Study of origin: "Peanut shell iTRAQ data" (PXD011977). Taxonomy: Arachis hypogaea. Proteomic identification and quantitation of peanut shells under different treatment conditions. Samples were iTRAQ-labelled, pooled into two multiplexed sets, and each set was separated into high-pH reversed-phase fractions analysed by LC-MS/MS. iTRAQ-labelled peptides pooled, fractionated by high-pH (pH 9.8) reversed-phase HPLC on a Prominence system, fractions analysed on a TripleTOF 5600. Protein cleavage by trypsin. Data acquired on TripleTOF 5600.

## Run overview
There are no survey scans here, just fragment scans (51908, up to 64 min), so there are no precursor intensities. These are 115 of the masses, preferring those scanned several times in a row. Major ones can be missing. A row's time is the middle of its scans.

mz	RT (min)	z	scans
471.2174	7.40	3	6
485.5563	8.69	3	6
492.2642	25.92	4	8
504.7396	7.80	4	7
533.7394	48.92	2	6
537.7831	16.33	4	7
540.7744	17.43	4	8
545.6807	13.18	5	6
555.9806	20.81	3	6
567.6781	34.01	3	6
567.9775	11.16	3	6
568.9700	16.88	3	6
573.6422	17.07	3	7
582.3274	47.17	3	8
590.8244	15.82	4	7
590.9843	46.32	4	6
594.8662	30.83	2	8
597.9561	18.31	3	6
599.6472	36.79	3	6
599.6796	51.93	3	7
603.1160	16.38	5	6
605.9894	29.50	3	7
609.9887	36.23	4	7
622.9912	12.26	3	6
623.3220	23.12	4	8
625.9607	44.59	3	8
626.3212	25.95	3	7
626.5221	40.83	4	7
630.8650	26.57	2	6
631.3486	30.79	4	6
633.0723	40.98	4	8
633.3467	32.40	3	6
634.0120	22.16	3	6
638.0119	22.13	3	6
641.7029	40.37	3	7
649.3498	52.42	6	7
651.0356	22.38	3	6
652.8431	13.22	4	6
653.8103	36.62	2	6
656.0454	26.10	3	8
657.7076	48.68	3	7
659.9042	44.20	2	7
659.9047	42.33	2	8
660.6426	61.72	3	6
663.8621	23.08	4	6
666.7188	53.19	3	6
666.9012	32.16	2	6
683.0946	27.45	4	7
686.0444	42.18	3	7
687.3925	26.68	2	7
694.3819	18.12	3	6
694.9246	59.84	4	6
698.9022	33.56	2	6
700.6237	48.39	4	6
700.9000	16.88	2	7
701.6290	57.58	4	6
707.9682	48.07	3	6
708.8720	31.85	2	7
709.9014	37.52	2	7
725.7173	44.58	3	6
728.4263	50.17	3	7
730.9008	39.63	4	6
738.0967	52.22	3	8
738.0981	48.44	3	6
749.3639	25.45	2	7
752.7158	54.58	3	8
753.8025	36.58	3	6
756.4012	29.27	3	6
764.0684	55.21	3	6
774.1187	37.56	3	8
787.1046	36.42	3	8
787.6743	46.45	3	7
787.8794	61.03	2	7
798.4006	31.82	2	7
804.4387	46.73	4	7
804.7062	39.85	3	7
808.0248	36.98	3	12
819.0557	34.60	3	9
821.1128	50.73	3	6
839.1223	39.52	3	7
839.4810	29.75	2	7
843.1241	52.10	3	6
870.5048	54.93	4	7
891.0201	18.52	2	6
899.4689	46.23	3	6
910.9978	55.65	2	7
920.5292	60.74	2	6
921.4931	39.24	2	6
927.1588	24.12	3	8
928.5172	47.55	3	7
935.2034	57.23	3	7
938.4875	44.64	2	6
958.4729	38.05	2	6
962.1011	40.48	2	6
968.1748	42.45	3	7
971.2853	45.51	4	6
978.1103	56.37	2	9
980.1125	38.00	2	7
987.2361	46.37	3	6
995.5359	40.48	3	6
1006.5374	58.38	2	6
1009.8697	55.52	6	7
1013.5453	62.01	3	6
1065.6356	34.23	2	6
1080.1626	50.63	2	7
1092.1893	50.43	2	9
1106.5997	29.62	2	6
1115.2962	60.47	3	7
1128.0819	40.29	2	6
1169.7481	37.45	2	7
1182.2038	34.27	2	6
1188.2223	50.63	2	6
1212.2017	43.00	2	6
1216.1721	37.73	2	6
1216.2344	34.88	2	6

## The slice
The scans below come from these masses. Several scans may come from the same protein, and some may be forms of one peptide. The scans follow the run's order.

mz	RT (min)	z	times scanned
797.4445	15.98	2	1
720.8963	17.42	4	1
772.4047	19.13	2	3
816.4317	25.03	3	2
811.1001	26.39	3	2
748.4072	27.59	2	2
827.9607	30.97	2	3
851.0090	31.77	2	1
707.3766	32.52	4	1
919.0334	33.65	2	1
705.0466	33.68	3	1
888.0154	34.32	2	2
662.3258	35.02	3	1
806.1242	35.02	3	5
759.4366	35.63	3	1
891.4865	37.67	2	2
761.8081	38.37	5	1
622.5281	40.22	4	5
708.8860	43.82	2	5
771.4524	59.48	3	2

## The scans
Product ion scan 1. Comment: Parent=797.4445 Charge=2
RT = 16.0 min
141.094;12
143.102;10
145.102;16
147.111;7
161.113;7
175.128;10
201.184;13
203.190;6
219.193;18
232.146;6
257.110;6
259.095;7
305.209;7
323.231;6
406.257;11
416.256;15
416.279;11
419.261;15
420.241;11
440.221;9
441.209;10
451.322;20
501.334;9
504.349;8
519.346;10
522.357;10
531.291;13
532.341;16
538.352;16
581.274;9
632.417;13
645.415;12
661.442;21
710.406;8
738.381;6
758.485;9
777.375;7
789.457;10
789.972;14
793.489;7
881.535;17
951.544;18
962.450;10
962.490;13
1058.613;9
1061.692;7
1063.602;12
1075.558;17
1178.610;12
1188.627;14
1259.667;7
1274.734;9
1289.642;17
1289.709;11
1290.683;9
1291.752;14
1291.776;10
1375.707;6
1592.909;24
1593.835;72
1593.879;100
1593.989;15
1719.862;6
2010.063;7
Explained peaks:
406.257 b1
416.256 y3
501.334 b2-H2O
519.346 b2
531.291 y4
632.417 b3
962.450 y9
1063.602 b8
1075.558 y10
1178.610 b9
1188.627 y11
1593.879 prec
Ranking:
  [iTRAQ8plex]-TLIGTGTDDLQR (90%)
From: DCD domain-containing protein (Ahy_B10g106297, A0A444XAE0)

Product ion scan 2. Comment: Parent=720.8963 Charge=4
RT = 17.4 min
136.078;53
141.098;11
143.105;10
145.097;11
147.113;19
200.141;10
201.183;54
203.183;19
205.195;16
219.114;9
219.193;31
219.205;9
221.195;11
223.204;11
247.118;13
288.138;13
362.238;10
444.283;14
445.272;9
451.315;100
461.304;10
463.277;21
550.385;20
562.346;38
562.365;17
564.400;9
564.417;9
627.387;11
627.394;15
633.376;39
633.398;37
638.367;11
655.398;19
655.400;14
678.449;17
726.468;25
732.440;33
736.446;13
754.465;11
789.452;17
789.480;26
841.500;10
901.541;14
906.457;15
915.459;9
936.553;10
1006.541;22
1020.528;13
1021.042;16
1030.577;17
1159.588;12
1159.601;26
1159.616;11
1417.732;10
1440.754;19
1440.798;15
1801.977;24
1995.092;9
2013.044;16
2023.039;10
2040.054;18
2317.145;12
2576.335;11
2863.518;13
Explained peaks:
136.078 Imm-Y
451.315 y1
564.400 y2
627.394 a3
638.367 b3-NH3
655.398 b3
678.449 y3
726.468 a4
736.446 b4-H2O
754.465 b4
841.500 y4
901.541 b5
906.457 b13-H2O(2+)
915.459 b13(2+)
1020.528 b15(2+)
1030.577 b6
1159.616 b7
2023.039 b15-NH3
2040.054 b15
2317.145 b17
Ranking:
  [iTRAQ8plex]-RGHVFEEMQRPGTPLYNIK[iTRAQ8plex] (99%)
From: Tr-type G domain-containing protein (Ahy_B08g091358, A0A444Y212)

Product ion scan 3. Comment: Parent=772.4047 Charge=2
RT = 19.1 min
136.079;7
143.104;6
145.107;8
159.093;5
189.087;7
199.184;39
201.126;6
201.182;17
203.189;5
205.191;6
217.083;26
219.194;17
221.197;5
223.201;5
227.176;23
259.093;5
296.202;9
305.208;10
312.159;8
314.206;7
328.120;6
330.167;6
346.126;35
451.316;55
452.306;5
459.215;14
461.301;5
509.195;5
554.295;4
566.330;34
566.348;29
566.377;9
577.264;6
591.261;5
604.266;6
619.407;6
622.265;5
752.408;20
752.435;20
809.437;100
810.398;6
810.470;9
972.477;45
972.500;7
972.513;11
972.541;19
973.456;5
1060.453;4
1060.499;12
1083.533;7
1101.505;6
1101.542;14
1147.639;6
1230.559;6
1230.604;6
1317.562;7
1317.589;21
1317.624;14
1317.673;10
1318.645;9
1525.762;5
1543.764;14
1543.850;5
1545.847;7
Explained peaks:
159.093 Imm-W
189.087 internal-SE-CO
199.184 a2
201.126 internal-LS
217.083 internal-SE
227.176 b2
259.093 internal-EE
296.202 b3-H2O
314.206 b3
330.167 internal-LSE
346.126 internal-SEE
451.316 y1
566.348 y2
752.435 y3
809.437 y4
972.513 y5
1083.533 y6-H2O
1101.542 y6
1230.604 y7
1317.624 y8
Ranking:
  ILSEEYGWDK[iTRAQ8plex] (99%)
From: Tr-type G domain-containing protein (Ahy_B08g091358, A0A444Y212)

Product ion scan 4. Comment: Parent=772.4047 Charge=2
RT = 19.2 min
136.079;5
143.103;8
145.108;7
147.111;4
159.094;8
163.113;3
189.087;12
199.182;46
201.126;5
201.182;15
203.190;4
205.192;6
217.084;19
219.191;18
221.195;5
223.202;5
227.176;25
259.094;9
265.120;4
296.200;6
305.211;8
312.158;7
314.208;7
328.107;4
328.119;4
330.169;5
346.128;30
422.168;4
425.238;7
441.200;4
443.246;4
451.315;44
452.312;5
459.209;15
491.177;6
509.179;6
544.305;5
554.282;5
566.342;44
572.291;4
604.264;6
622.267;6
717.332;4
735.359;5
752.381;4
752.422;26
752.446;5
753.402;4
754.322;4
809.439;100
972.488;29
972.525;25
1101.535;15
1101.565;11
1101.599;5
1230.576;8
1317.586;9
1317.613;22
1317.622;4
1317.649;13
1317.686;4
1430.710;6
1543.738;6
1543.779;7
Same precursor as scan 3 and at about the same time. Shared peaks include that scan's y1, y2, y3, y4, y5, y6, y7 and y8.
Explained peaks:
159.094 Imm-W
199.182 a2
227.176 b2
259.094 internal-EE
296.200 b3-H2O
305.211 whole tag
314.208 b3
425.238 b4-H2O
443.246 b4
451.315 y1
459.209 internal-LSEE
554.282 b5-H2O
566.342 y2
572.291 b5
717.332 b6-H2O
735.359 b6
752.422 y3
809.439 y4
972.525 y5
1101.565 y6
1230.576 y7
1317.622 y8
1430.710 y9
Ranking:
  ILSEEYGWDK[iTRAQ8plex] (99%)
From: Tr-type G domain-containing protein (Ahy_B08g091358, A0A444Y212)

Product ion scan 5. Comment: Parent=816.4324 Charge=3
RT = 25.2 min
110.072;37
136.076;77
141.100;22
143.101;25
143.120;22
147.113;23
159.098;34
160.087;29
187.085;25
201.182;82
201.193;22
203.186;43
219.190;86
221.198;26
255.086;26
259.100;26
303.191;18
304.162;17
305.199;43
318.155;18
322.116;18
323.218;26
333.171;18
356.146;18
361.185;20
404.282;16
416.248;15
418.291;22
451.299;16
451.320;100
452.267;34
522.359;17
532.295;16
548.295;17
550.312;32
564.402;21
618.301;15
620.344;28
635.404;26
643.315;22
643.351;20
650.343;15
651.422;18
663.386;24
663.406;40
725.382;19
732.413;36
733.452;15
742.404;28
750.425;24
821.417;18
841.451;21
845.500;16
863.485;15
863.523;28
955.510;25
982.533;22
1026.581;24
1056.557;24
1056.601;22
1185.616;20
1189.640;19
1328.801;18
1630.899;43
Explained peaks:
136.076 Imm-Y
451.320 y1
532.295 b3-H2O
550.312 b3
564.402 y2
635.404 a4
651.422 y3
663.406 b4
732.413 b5-H2O
750.425 b5
845.500 b6-H2O
863.523 b6
982.533 y6
1026.581 b7
1189.640 b8
Ranking:
  [iTRAQ8plex]-STGISLYYEM[Oxidation]SDESLK[iTRAQ8plex] (99%)
From: a variant or close relative of Tr-type G domain-containing protein (Ahy_B08g091358, A0A444Y212)

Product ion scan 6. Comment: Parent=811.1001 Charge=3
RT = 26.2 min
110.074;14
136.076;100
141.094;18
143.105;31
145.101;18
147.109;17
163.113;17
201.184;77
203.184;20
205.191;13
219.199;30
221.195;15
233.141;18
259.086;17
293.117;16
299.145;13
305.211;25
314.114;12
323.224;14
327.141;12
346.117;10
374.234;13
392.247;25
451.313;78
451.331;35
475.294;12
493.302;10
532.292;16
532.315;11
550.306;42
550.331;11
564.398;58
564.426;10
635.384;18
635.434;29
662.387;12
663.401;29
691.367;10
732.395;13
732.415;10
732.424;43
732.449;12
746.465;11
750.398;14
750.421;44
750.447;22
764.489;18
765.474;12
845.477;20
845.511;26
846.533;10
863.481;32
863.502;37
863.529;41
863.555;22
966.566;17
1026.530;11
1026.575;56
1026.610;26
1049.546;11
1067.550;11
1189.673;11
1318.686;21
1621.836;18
Explained peaks:
136.076 Imm-Y
305.211 whole tag
374.234 y4-NH3(2+)
392.247 b1
451.313 y1
532.292 b3-H2O
550.306 b3
564.398 y2
635.434 y3
663.401 b4
732.415 b5-H2O
746.465 y4-H2O
750.421 b5
764.489 y4
845.511 b6-H2O
863.502 b6
1026.575 b7
1318.686 b9
Ranking:
  [iTRAQ8plex]-STGISLYYEM[Oxidation]SDEALK[iTRAQ8plex] (99%)
From: Tr-type G domain-containing protein (Ahy_B08g091358, A0A444Y212)

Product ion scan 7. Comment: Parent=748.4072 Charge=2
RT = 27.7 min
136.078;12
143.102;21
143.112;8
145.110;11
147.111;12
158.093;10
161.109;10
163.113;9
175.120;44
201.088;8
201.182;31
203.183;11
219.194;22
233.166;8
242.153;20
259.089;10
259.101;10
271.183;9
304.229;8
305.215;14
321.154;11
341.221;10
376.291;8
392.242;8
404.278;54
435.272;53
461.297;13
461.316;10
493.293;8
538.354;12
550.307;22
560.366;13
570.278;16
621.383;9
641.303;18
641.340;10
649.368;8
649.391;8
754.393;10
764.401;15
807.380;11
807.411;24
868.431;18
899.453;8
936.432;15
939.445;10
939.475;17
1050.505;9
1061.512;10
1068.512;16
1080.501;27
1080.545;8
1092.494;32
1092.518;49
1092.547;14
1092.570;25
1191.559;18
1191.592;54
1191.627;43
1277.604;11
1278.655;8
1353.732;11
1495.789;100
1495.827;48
Explained peaks:
158.093 y1-NH3
175.120 y1
376.291 a1
404.278 b1
435.272 y3
461.297 b2
550.307 y4
560.366 b3
807.411 y7
936.432 y8
1092.518 y10
1495.789 prec
Ranking:
  [iTRAQ8plex]-VGVEGAEDFLR (99%)
From: DSBA-like thioredoxin domain-containing protein (Ahy_A04g017460, A0A445DB42)

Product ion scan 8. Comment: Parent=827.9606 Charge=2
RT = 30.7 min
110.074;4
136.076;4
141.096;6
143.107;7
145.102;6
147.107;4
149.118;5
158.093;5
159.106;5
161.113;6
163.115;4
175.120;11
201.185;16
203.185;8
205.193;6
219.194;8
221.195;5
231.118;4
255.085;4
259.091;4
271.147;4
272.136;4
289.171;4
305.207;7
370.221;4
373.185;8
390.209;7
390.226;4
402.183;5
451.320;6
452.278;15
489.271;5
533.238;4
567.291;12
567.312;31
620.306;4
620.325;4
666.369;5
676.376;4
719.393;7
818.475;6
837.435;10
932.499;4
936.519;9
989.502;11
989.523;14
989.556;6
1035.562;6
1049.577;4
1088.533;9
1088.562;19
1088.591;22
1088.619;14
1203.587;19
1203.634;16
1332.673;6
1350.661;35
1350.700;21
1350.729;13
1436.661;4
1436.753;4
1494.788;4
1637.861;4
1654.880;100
Explained peaks:
158.093 y1-NH3
175.120 y1
272.136 y3-NH3
373.185 y4-NH3
390.209 y4
452.278 b1
489.271 y5
567.312 b2
620.325 y6
666.369 b3
719.393 y7
837.435 b5
932.499 y9
936.519 b6
989.523 y10
1035.562 b7
1088.591 y11
1203.634 y12
Ranking:
  [iTRAQ8plex]-FDVGNVVMVTGGR (99%)
From: 40S ribosomal protein S4 (Ahy_B09g098635, A0A444XRT3)

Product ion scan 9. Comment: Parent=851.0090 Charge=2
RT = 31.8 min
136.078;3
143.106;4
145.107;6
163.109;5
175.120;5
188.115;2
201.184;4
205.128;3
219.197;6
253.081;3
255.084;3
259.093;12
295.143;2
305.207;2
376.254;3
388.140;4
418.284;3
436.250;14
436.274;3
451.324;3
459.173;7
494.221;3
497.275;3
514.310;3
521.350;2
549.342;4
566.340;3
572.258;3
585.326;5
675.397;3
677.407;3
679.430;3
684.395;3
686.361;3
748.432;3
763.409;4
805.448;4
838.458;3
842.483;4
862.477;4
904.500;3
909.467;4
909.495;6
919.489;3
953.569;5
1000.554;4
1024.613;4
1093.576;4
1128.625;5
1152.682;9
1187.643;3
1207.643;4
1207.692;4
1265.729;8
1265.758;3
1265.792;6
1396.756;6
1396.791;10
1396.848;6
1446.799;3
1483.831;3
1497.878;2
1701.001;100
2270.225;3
Explained peaks:
175.120 y1
436.250 b1
497.275 y4-NH3
521.350 a2
549.342 b2
585.326 y5
677.407 b3
684.395 y6
748.432 b4
805.448 b5
842.483 prec-NH3(2+)
953.569 y9
1024.613 y10
1152.682 y11
1265.758 y12
1701.001 prec
Ranking:
  [iTRAQ8plex]-MIQAGVLVAPIER (99%)
From: Transcription initiation factor IIA subunit (Ahy_B08g089084, A0A444XWR8)

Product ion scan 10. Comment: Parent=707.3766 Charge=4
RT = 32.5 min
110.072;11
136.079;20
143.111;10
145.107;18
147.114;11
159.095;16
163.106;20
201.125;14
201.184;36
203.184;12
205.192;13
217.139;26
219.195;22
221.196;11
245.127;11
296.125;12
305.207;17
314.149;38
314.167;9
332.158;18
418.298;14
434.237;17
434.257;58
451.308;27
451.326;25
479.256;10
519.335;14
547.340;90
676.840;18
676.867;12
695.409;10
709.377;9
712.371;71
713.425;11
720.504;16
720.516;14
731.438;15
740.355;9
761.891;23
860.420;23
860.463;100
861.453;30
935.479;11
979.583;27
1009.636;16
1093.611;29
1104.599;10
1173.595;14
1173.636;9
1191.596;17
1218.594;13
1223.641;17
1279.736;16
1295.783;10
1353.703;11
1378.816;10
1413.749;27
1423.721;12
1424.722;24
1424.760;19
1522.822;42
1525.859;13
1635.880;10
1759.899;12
Explained peaks:
201.125 internal-SL
245.127 internal-PF
314.149 internal-PFS-H2O
332.158 internal-PFS
434.257 b1
451.326 y1
519.335 a2
547.340 b2
676.840 y9(2+)
712.371 y10(2+)
713.425 b4-H2O
720.504 y3
731.438 b4
761.891 y11(2+)
860.463 b5
935.479 y14(2+)
979.583 y6
1104.599 b7
1173.595 b8-H2O
1191.596 b8
1223.641 y8
1413.749 prec(2+)
1423.721 y10
1522.822 y11
1635.880 y12
Ranking:
  [iTRAQ8plex]-ELPSEPFSLVAEEDSGDLRK[iTRAQ8plex] (99%)
From: 3'(2'),5'-bisphosphate nucleotidase (Ahy_B03g062042, A0A444ZSZ3)

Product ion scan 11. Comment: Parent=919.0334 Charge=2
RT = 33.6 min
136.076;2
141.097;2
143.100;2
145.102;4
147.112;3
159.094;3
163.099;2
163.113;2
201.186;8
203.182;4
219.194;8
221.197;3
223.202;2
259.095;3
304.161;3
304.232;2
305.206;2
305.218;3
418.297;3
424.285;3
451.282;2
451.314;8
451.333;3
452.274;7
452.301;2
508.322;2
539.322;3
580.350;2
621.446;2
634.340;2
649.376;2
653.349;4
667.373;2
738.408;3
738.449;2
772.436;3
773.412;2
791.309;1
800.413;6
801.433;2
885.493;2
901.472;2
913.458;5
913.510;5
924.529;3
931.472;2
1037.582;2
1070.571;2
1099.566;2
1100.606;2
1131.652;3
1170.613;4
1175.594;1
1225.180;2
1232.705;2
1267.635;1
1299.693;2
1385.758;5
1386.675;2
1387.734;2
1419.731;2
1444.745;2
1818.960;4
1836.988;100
Explained peaks:
159.094 Imm-W
424.285 a1
451.314 y1
452.274 b1
580.350 y2
649.376 y3-H2O
653.349 b4
667.373 y3
738.408 y4
800.413 b5
913.510 b6
1037.582 y6
1099.566 b7
1170.613 b8
1386.675 b10
1836.988 prec
Ranking:
  [iTRAQ8plex]-FSGGFIWASEK[iTRAQ8plex] (99%)
From: Dipeptidyl peptidase (Ahy_A08g038010, A0A445BSD1)

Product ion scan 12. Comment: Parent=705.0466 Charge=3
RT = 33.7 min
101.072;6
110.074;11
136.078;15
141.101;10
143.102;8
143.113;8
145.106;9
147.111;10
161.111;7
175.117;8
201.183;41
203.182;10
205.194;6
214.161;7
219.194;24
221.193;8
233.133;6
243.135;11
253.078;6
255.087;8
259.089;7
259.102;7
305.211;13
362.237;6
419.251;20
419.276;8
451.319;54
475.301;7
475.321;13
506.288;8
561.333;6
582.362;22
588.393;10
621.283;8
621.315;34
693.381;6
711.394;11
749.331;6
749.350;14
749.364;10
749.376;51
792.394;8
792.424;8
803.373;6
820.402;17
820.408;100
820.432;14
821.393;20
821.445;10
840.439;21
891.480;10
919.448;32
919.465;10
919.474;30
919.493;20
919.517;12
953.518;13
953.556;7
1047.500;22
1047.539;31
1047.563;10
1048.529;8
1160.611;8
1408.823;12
Explained peaks:
243.135 internal-LE
259.089 internal-EE
305.211 whole tag
419.251 b1
451.319 y1
506.288 b2
582.362 y2
621.315 b3
693.381 y3-H2O
711.394 y3
749.376 b4
803.373 b5-NH3
820.408 b5
840.439 y4
891.480 a6
919.474 b6
953.518 y5
1047.539 b7
1160.611 b8
Ranking:
  [iTRAQ8plex]-NSDQAVQILEEMK[iTRAQ8plex] (99%)
From: Uncharacterized protein (Ahy_A10g047235, A0A445B242)

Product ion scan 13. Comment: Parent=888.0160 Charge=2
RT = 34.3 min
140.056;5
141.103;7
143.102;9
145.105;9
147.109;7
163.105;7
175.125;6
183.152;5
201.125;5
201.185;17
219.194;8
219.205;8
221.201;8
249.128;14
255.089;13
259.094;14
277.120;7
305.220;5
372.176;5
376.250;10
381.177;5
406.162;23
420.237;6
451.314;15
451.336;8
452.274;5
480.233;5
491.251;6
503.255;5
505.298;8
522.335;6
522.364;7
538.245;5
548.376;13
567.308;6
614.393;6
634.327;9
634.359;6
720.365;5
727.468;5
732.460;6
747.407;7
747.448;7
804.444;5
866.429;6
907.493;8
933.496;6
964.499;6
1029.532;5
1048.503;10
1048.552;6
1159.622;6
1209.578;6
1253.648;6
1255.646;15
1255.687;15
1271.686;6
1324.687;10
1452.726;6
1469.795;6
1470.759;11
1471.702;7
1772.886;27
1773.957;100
Explained peaks:
376.250 b1
451.314 y1
505.298 b2
614.393 y2
634.327 b3
727.468 y3
747.407 b4
933.496 b5
1253.648 y7-NH3
1324.687 b8
Ranking:
  [iTRAQ8plex]-AEEIWDIYK[iTRAQ8plex] (90%)
From: AAA+ ATPase domain-containing protein (Ahy_A10g048469, A0A445B570)

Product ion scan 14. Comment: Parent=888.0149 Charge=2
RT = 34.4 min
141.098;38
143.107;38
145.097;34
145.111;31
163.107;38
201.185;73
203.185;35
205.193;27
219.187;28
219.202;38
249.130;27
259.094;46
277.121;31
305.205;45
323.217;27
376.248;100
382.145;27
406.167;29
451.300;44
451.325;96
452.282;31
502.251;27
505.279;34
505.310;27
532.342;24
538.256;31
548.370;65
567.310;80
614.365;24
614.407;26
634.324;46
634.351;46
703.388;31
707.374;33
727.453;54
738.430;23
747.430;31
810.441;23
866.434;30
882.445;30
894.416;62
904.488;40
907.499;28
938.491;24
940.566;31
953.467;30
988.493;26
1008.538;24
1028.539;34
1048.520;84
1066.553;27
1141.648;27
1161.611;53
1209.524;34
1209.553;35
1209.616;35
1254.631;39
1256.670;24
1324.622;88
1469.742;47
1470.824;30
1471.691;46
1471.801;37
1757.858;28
The same precursor as scan 13 and at about the same time. Recurring here: scan 13's b1, b3, y1 and y3.
Explained peaks:
376.248 b1
451.325 y1
634.324 b3
727.453 y3
747.430 b4
1048.520 b6
1141.648 y6
1161.611 b7
Ranking:
  [iTRAQ8plex]-AEEIWDIYK[iTRAQ8plex] (95%)
From: AAA+ ATPase domain-containing protein (Ahy_A10g048469, A0A445B570)

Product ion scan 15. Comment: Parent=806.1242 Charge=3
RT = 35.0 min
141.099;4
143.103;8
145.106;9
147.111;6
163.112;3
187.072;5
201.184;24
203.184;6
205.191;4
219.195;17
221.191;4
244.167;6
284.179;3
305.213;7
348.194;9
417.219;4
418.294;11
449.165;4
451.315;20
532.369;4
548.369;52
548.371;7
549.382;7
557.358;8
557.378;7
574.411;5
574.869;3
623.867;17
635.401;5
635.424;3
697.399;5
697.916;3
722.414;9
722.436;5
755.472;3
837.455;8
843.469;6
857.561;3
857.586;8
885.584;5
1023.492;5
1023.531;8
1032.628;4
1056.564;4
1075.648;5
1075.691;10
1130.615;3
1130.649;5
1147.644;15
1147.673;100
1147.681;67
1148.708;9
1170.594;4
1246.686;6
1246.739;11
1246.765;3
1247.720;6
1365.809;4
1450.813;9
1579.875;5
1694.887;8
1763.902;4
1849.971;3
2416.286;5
Explained peaks:
305.213 whole tag
418.294 b1
449.165 internal-FGED
451.315 y1
548.371 y2
557.378 b2-NH3
623.867 b8(2+)
635.401 y3
697.399 b9(2+)
722.436 y4
755.472 b4-NH3
837.455 y5
857.586 a5
885.584 b5
1023.531 y7
1130.649 b7-NH3
1147.681 b7
1170.594 y8
1246.739 b8
1450.813 b10
1579.875 b11
1694.887 b12
1763.902 b13-H2O
Ranking:
  [iTRAQ8plex]-LRPTLFDVFGEDSSPK[iTRAQ8plex] (99%)
From: Peptidase C14 caspase domain-containing protein (Ahy_B01g056446, A0A445AYU9)

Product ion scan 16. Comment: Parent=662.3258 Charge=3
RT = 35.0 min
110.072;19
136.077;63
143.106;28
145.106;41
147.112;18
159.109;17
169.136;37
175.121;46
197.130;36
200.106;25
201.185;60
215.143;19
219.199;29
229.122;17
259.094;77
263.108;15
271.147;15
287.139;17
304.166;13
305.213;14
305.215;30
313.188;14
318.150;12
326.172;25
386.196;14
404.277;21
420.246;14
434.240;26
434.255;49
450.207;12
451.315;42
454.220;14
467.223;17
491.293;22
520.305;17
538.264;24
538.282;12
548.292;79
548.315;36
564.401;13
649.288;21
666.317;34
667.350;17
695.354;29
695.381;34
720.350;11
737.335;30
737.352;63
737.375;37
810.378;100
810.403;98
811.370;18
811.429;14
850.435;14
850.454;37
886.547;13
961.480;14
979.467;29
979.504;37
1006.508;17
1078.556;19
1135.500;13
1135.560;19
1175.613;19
Explained peaks:
136.077 Imm-Y
175.121 y1
287.139 y2-NH3
304.166 y2
305.213 whole tag
313.188 internal-IAQ
326.172 internal-PVE
434.255 b1
450.207 y3-NH3
467.223 y3
520.305 a2
538.264 y4
548.292 b2
649.288 y5-NH3
666.317 y5
695.354 b3
737.352 y6
810.403 b4
850.435 y7
961.480 y8-H2O
979.467 y8
1006.508 b6
1078.556 y9
1135.560 b7
1175.613 y10
Ranking:
  [iTRAQ8plex]-ENFDPVEIAQAYER (99%)
From: indole-3-glycerol-phosphate synthase (Ahy_B02g061400, A0A445AKZ4)

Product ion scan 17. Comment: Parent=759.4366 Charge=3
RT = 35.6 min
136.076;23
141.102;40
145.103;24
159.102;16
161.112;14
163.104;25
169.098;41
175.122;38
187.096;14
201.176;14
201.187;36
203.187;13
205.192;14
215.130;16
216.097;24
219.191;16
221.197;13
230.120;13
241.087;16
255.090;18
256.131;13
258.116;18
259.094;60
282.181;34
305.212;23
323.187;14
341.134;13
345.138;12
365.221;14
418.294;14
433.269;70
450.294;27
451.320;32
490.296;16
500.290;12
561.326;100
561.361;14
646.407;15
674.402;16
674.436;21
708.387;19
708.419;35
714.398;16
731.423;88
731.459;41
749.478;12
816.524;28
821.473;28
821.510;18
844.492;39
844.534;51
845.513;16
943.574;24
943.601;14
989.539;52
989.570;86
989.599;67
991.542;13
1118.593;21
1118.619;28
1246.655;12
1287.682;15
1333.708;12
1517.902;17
Explained peaks:
175.122 y1
282.181 internal-PAL
305.212 whole tag
345.138 internal-SQE
433.269 b1
490.296 y4
561.326 b2
646.407 a3
674.402 b3
708.387 y13-NH3(2+)
714.398 b4-NH3
731.423 b4
816.524 a5
821.473 y7
844.534 b5
943.601 b6
989.570 y9
1118.619 y10
1246.655 y11
1333.708 y12
Ranking:
  [iTRAQ8plex]-QQIGLVSQEPALFATTIR (99%)
From: ABC transporter B family member (Ahy_A06g028624, A0A445CRE3)

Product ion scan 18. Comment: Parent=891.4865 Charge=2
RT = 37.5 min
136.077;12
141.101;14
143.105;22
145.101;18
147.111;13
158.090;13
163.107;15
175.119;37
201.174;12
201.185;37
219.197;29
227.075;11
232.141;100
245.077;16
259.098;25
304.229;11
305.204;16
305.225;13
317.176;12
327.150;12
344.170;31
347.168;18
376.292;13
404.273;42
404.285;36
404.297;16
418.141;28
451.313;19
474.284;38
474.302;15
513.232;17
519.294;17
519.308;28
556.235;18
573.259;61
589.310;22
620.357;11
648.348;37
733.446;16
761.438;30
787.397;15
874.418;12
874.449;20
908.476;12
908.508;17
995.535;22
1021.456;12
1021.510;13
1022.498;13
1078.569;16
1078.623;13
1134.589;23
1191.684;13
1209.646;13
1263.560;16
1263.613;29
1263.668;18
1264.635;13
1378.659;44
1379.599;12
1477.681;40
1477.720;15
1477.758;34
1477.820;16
Explained peaks:
158.090 y1-NH3
175.119 y1
232.141 y2
245.077 internal-DE
347.168 y3
376.292 a1
404.285 b1
519.308 b2
556.235 y5-NH3
573.259 y5
620.357 a3
648.348 b3
733.446 a4
761.438 b4
787.397 y7
874.418 y8
908.508 b5
995.535 b6
1021.510 y9
1078.569 b7-H2O
1134.589 y10
1209.646 b8
1263.613 y11
1378.659 y12
Ranking:
  [iTRAQ8plex]-VDELFSTIPEDGR (99%)
From: NAD(P)-binding domain-containing protein (Ahy_B03g068348, A0A445A9P7)

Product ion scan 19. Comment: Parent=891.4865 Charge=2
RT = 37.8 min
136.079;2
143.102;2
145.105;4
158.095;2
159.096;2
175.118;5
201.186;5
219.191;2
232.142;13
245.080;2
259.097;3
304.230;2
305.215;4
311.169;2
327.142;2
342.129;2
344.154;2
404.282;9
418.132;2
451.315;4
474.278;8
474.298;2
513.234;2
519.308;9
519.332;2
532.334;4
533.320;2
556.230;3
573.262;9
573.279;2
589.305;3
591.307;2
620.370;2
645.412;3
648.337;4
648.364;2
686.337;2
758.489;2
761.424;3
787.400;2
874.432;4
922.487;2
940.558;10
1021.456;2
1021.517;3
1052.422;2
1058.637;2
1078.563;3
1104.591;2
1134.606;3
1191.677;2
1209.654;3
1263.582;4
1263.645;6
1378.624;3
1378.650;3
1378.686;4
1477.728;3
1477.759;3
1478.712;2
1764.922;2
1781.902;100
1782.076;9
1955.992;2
Same precursor as scan 18 and at about the same time. Recurring here: scan 18's b4, b8, y1, y2, y5, y7, y8 and y12.
Explained peaks:
158.095 y1-NH3
175.118 y1
232.142 y2
305.215 whole tag
342.129 internal-PED
404.282 b1
519.308 b2
556.230 y5-NH3
573.262 y5
686.337 y6
761.424 b4
787.400 y7
874.432 y8
1078.563 b7-H2O
1191.677 b8-H2O
1209.654 b8
1263.645 y11
1378.650 y12
Ranking:
  [iTRAQ8plex]-VDELFSTIPEDGR (99%)
From: NAD(P)-binding domain-containing protein (Ahy_B03g068348, A0A445A9P7)

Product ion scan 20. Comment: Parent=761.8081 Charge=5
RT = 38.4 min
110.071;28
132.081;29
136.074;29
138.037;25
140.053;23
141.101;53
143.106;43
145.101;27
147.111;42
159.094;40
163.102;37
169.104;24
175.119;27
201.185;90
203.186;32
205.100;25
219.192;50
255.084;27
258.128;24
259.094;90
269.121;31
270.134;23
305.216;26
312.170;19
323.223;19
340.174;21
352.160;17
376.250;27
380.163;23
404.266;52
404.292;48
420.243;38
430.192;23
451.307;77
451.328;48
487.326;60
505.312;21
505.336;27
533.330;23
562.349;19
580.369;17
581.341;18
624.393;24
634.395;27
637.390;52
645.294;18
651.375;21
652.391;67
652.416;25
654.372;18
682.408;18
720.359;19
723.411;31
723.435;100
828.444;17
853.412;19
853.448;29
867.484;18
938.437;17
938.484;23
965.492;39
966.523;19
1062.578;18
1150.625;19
Explained peaks:
159.094 Imm-W
269.121 internal-PGN
487.326 b2-H2O
505.336 b2
624.393 a3
634.395 b3-H2O
637.390 y2
652.391 b3
723.435 b4
867.484 y4
938.484 y23(3+)
965.492 y5-NH3
1062.578 b8
1150.625 y7-H2O
Ranking:
  [iTRAQ8plex]-VTFAPGNAGFATFGAPRPTETQIVSDETWK[iTRAQ8plex] via the M+1 peak (50%)
From: AAA+ ATPase domain-containing protein (Ahy_A10g048469, A0A445B570), if the peptide is right

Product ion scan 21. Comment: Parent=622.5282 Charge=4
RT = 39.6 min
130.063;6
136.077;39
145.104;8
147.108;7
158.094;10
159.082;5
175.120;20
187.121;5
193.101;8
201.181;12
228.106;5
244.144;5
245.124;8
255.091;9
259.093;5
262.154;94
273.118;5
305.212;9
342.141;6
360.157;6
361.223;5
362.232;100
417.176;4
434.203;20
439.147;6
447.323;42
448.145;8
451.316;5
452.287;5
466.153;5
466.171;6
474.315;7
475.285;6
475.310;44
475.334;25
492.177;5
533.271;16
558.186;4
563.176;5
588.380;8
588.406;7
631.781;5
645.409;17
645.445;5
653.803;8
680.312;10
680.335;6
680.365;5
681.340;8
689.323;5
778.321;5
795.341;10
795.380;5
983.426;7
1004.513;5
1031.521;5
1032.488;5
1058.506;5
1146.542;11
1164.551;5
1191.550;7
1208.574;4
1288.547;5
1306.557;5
Explained peaks: none
Ranking: no confident match

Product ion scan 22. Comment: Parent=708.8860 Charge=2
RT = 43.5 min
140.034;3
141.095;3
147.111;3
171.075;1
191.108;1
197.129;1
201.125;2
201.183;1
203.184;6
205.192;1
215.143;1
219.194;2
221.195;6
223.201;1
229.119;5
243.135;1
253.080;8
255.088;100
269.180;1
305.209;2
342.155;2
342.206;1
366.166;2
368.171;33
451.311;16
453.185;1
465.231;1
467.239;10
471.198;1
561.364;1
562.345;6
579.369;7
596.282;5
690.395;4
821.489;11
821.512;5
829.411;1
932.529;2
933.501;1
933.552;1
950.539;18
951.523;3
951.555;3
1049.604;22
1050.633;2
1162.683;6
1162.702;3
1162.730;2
Explained peaks: none
Ranking: no reliable match

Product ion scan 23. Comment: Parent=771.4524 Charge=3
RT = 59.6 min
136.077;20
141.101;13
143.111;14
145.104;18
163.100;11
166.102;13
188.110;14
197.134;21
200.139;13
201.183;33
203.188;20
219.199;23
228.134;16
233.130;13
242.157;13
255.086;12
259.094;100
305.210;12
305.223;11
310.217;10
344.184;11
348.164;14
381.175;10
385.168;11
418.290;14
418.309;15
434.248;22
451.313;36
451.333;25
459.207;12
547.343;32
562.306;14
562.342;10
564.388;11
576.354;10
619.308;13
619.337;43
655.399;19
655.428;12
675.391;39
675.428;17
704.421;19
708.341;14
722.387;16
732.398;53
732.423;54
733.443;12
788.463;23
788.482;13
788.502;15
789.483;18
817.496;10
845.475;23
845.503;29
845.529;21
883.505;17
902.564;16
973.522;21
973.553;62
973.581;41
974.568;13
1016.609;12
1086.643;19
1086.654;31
Explained peaks:
305.210 whole tag
434.248 b1
451.313 y1
459.207 internal-TELD
562.306 b2
619.337 b3
655.399 y3
704.421 a4
732.423 b4
817.496 a5
845.503 b5
883.505 y5
973.553 b6
1086.643 b7
Ranking:
  [iTRAQ8plex]-EQGLLQILTELDGFK[iTRAQ8plex] (99%)
From: AAA+ ATPase domain-containing protein (Ahy_A10g048469, A0A445B570)

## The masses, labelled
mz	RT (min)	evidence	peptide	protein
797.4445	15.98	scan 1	[iTRAQ8plex]-TLIGTGTDDLQR	DCD domain-containing protein (A0A444XAE0)
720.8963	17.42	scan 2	[iTRAQ8plex]-RGHVFEEMQRPGTPLYNIK[iTRAQ8plex]	Tr-type G domain-containing protein (A0A444Y212)
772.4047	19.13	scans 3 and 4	ILSEEYGWDK[iTRAQ8plex]	Tr-type G domain-containing protein (A0A444Y212)
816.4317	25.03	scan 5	[iTRAQ8plex]-STGISLYYEM[Oxidation]SDESLK[iTRAQ8plex]	a variant or close relative of Tr-type G domain-containing protein (A0A444Y212)
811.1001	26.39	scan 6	[iTRAQ8plex]-STGISLYYEM[Oxidation]SDEALK[iTRAQ8plex]	Tr-type G domain-containing protein (A0A444Y212)
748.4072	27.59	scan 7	[iTRAQ8plex]-VGVEGAEDFLR	DSBA-like thioredoxin domain-containing protein (A0A445DB42)
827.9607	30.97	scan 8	[iTRAQ8plex]-FDVGNVVMVTGGR	40S ribosomal protein S4 (A0A444XRT3)
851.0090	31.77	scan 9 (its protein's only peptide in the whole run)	[iTRAQ8plex]-MIQAGVLVAPIER	Transcription initiation factor IIA subunit (A0A444XWR8) (rests on one peptide)
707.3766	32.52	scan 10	[iTRAQ8plex]-ELPSEPFSLVAEEDSGDLRK[iTRAQ8plex]	3'(2'),5'-bisphosphate nucleotidase (A0A444ZSZ3)
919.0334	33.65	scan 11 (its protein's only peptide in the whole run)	[iTRAQ8plex]-FSGGFIWASEK[iTRAQ8plex]	Dipeptidyl peptidase (A0A445BSD1) (rests on one peptide)
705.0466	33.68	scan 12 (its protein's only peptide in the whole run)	[iTRAQ8plex]-NSDQAVQILEEMK[iTRAQ8plex]	Uncharacterized protein (A0A445B242) (rests on one peptide)
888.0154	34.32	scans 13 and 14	[iTRAQ8plex]-AEEIWDIYK[iTRAQ8plex]	AAA+ ATPase domain-containing protein (A0A445B570)
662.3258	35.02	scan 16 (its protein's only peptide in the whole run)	[iTRAQ8plex]-ENFDPVEIAQAYER	indole-3-glycerol-phosphate synthase (A0A445AKZ4) (rests on one peptide)
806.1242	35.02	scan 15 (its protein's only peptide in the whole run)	[iTRAQ8plex]-LRPTLFDVFGEDSSPK[iTRAQ8plex]	Peptidase C14 caspase domain-containing protein (A0A445AYU9) (rests on one peptide)
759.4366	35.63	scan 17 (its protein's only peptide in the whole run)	[iTRAQ8plex]-QQIGLVSQEPALFATTIR	ABC transporter B family member (A0A445CRE3) (rests on one peptide)
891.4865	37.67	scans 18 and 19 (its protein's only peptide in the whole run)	[iTRAQ8plex]-VDELFSTIPEDGR	NAD(P)-binding domain-containing protein (A0A445A9P7) (rests on one peptide)
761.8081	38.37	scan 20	[iTRAQ8plex]-VTFAPGNAGFATFGAPRPTETQIVSDETWK[iTRAQ8plex] via the M+1 peak (uncertain)	AAA+ ATPase domain-containing protein (A0A445B570), if the peptide is right
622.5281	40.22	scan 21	unlabelled	-
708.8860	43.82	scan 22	unlabelled	-
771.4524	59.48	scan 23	[iTRAQ8plex]-EQGLLQILTELDGFK[iTRAQ8plex]	AAA+ ATPase domain-containing protein (A0A445B570)

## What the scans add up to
- Scans 2, 3, 4, 5 and 6: 4 peptides of Tr-type G domain-containing protein (Ahy_B08g091358, A0A444Y212) or of its close relatives.
- Scans 13, 14 and 23: 2 peptides of AAA+ ATPase domain-containing protein (Ahy_A10g048469, A0A445B570). These scans cover residues 435-449 and 780-788 of its 890 residues. Scan 20 may belong here too.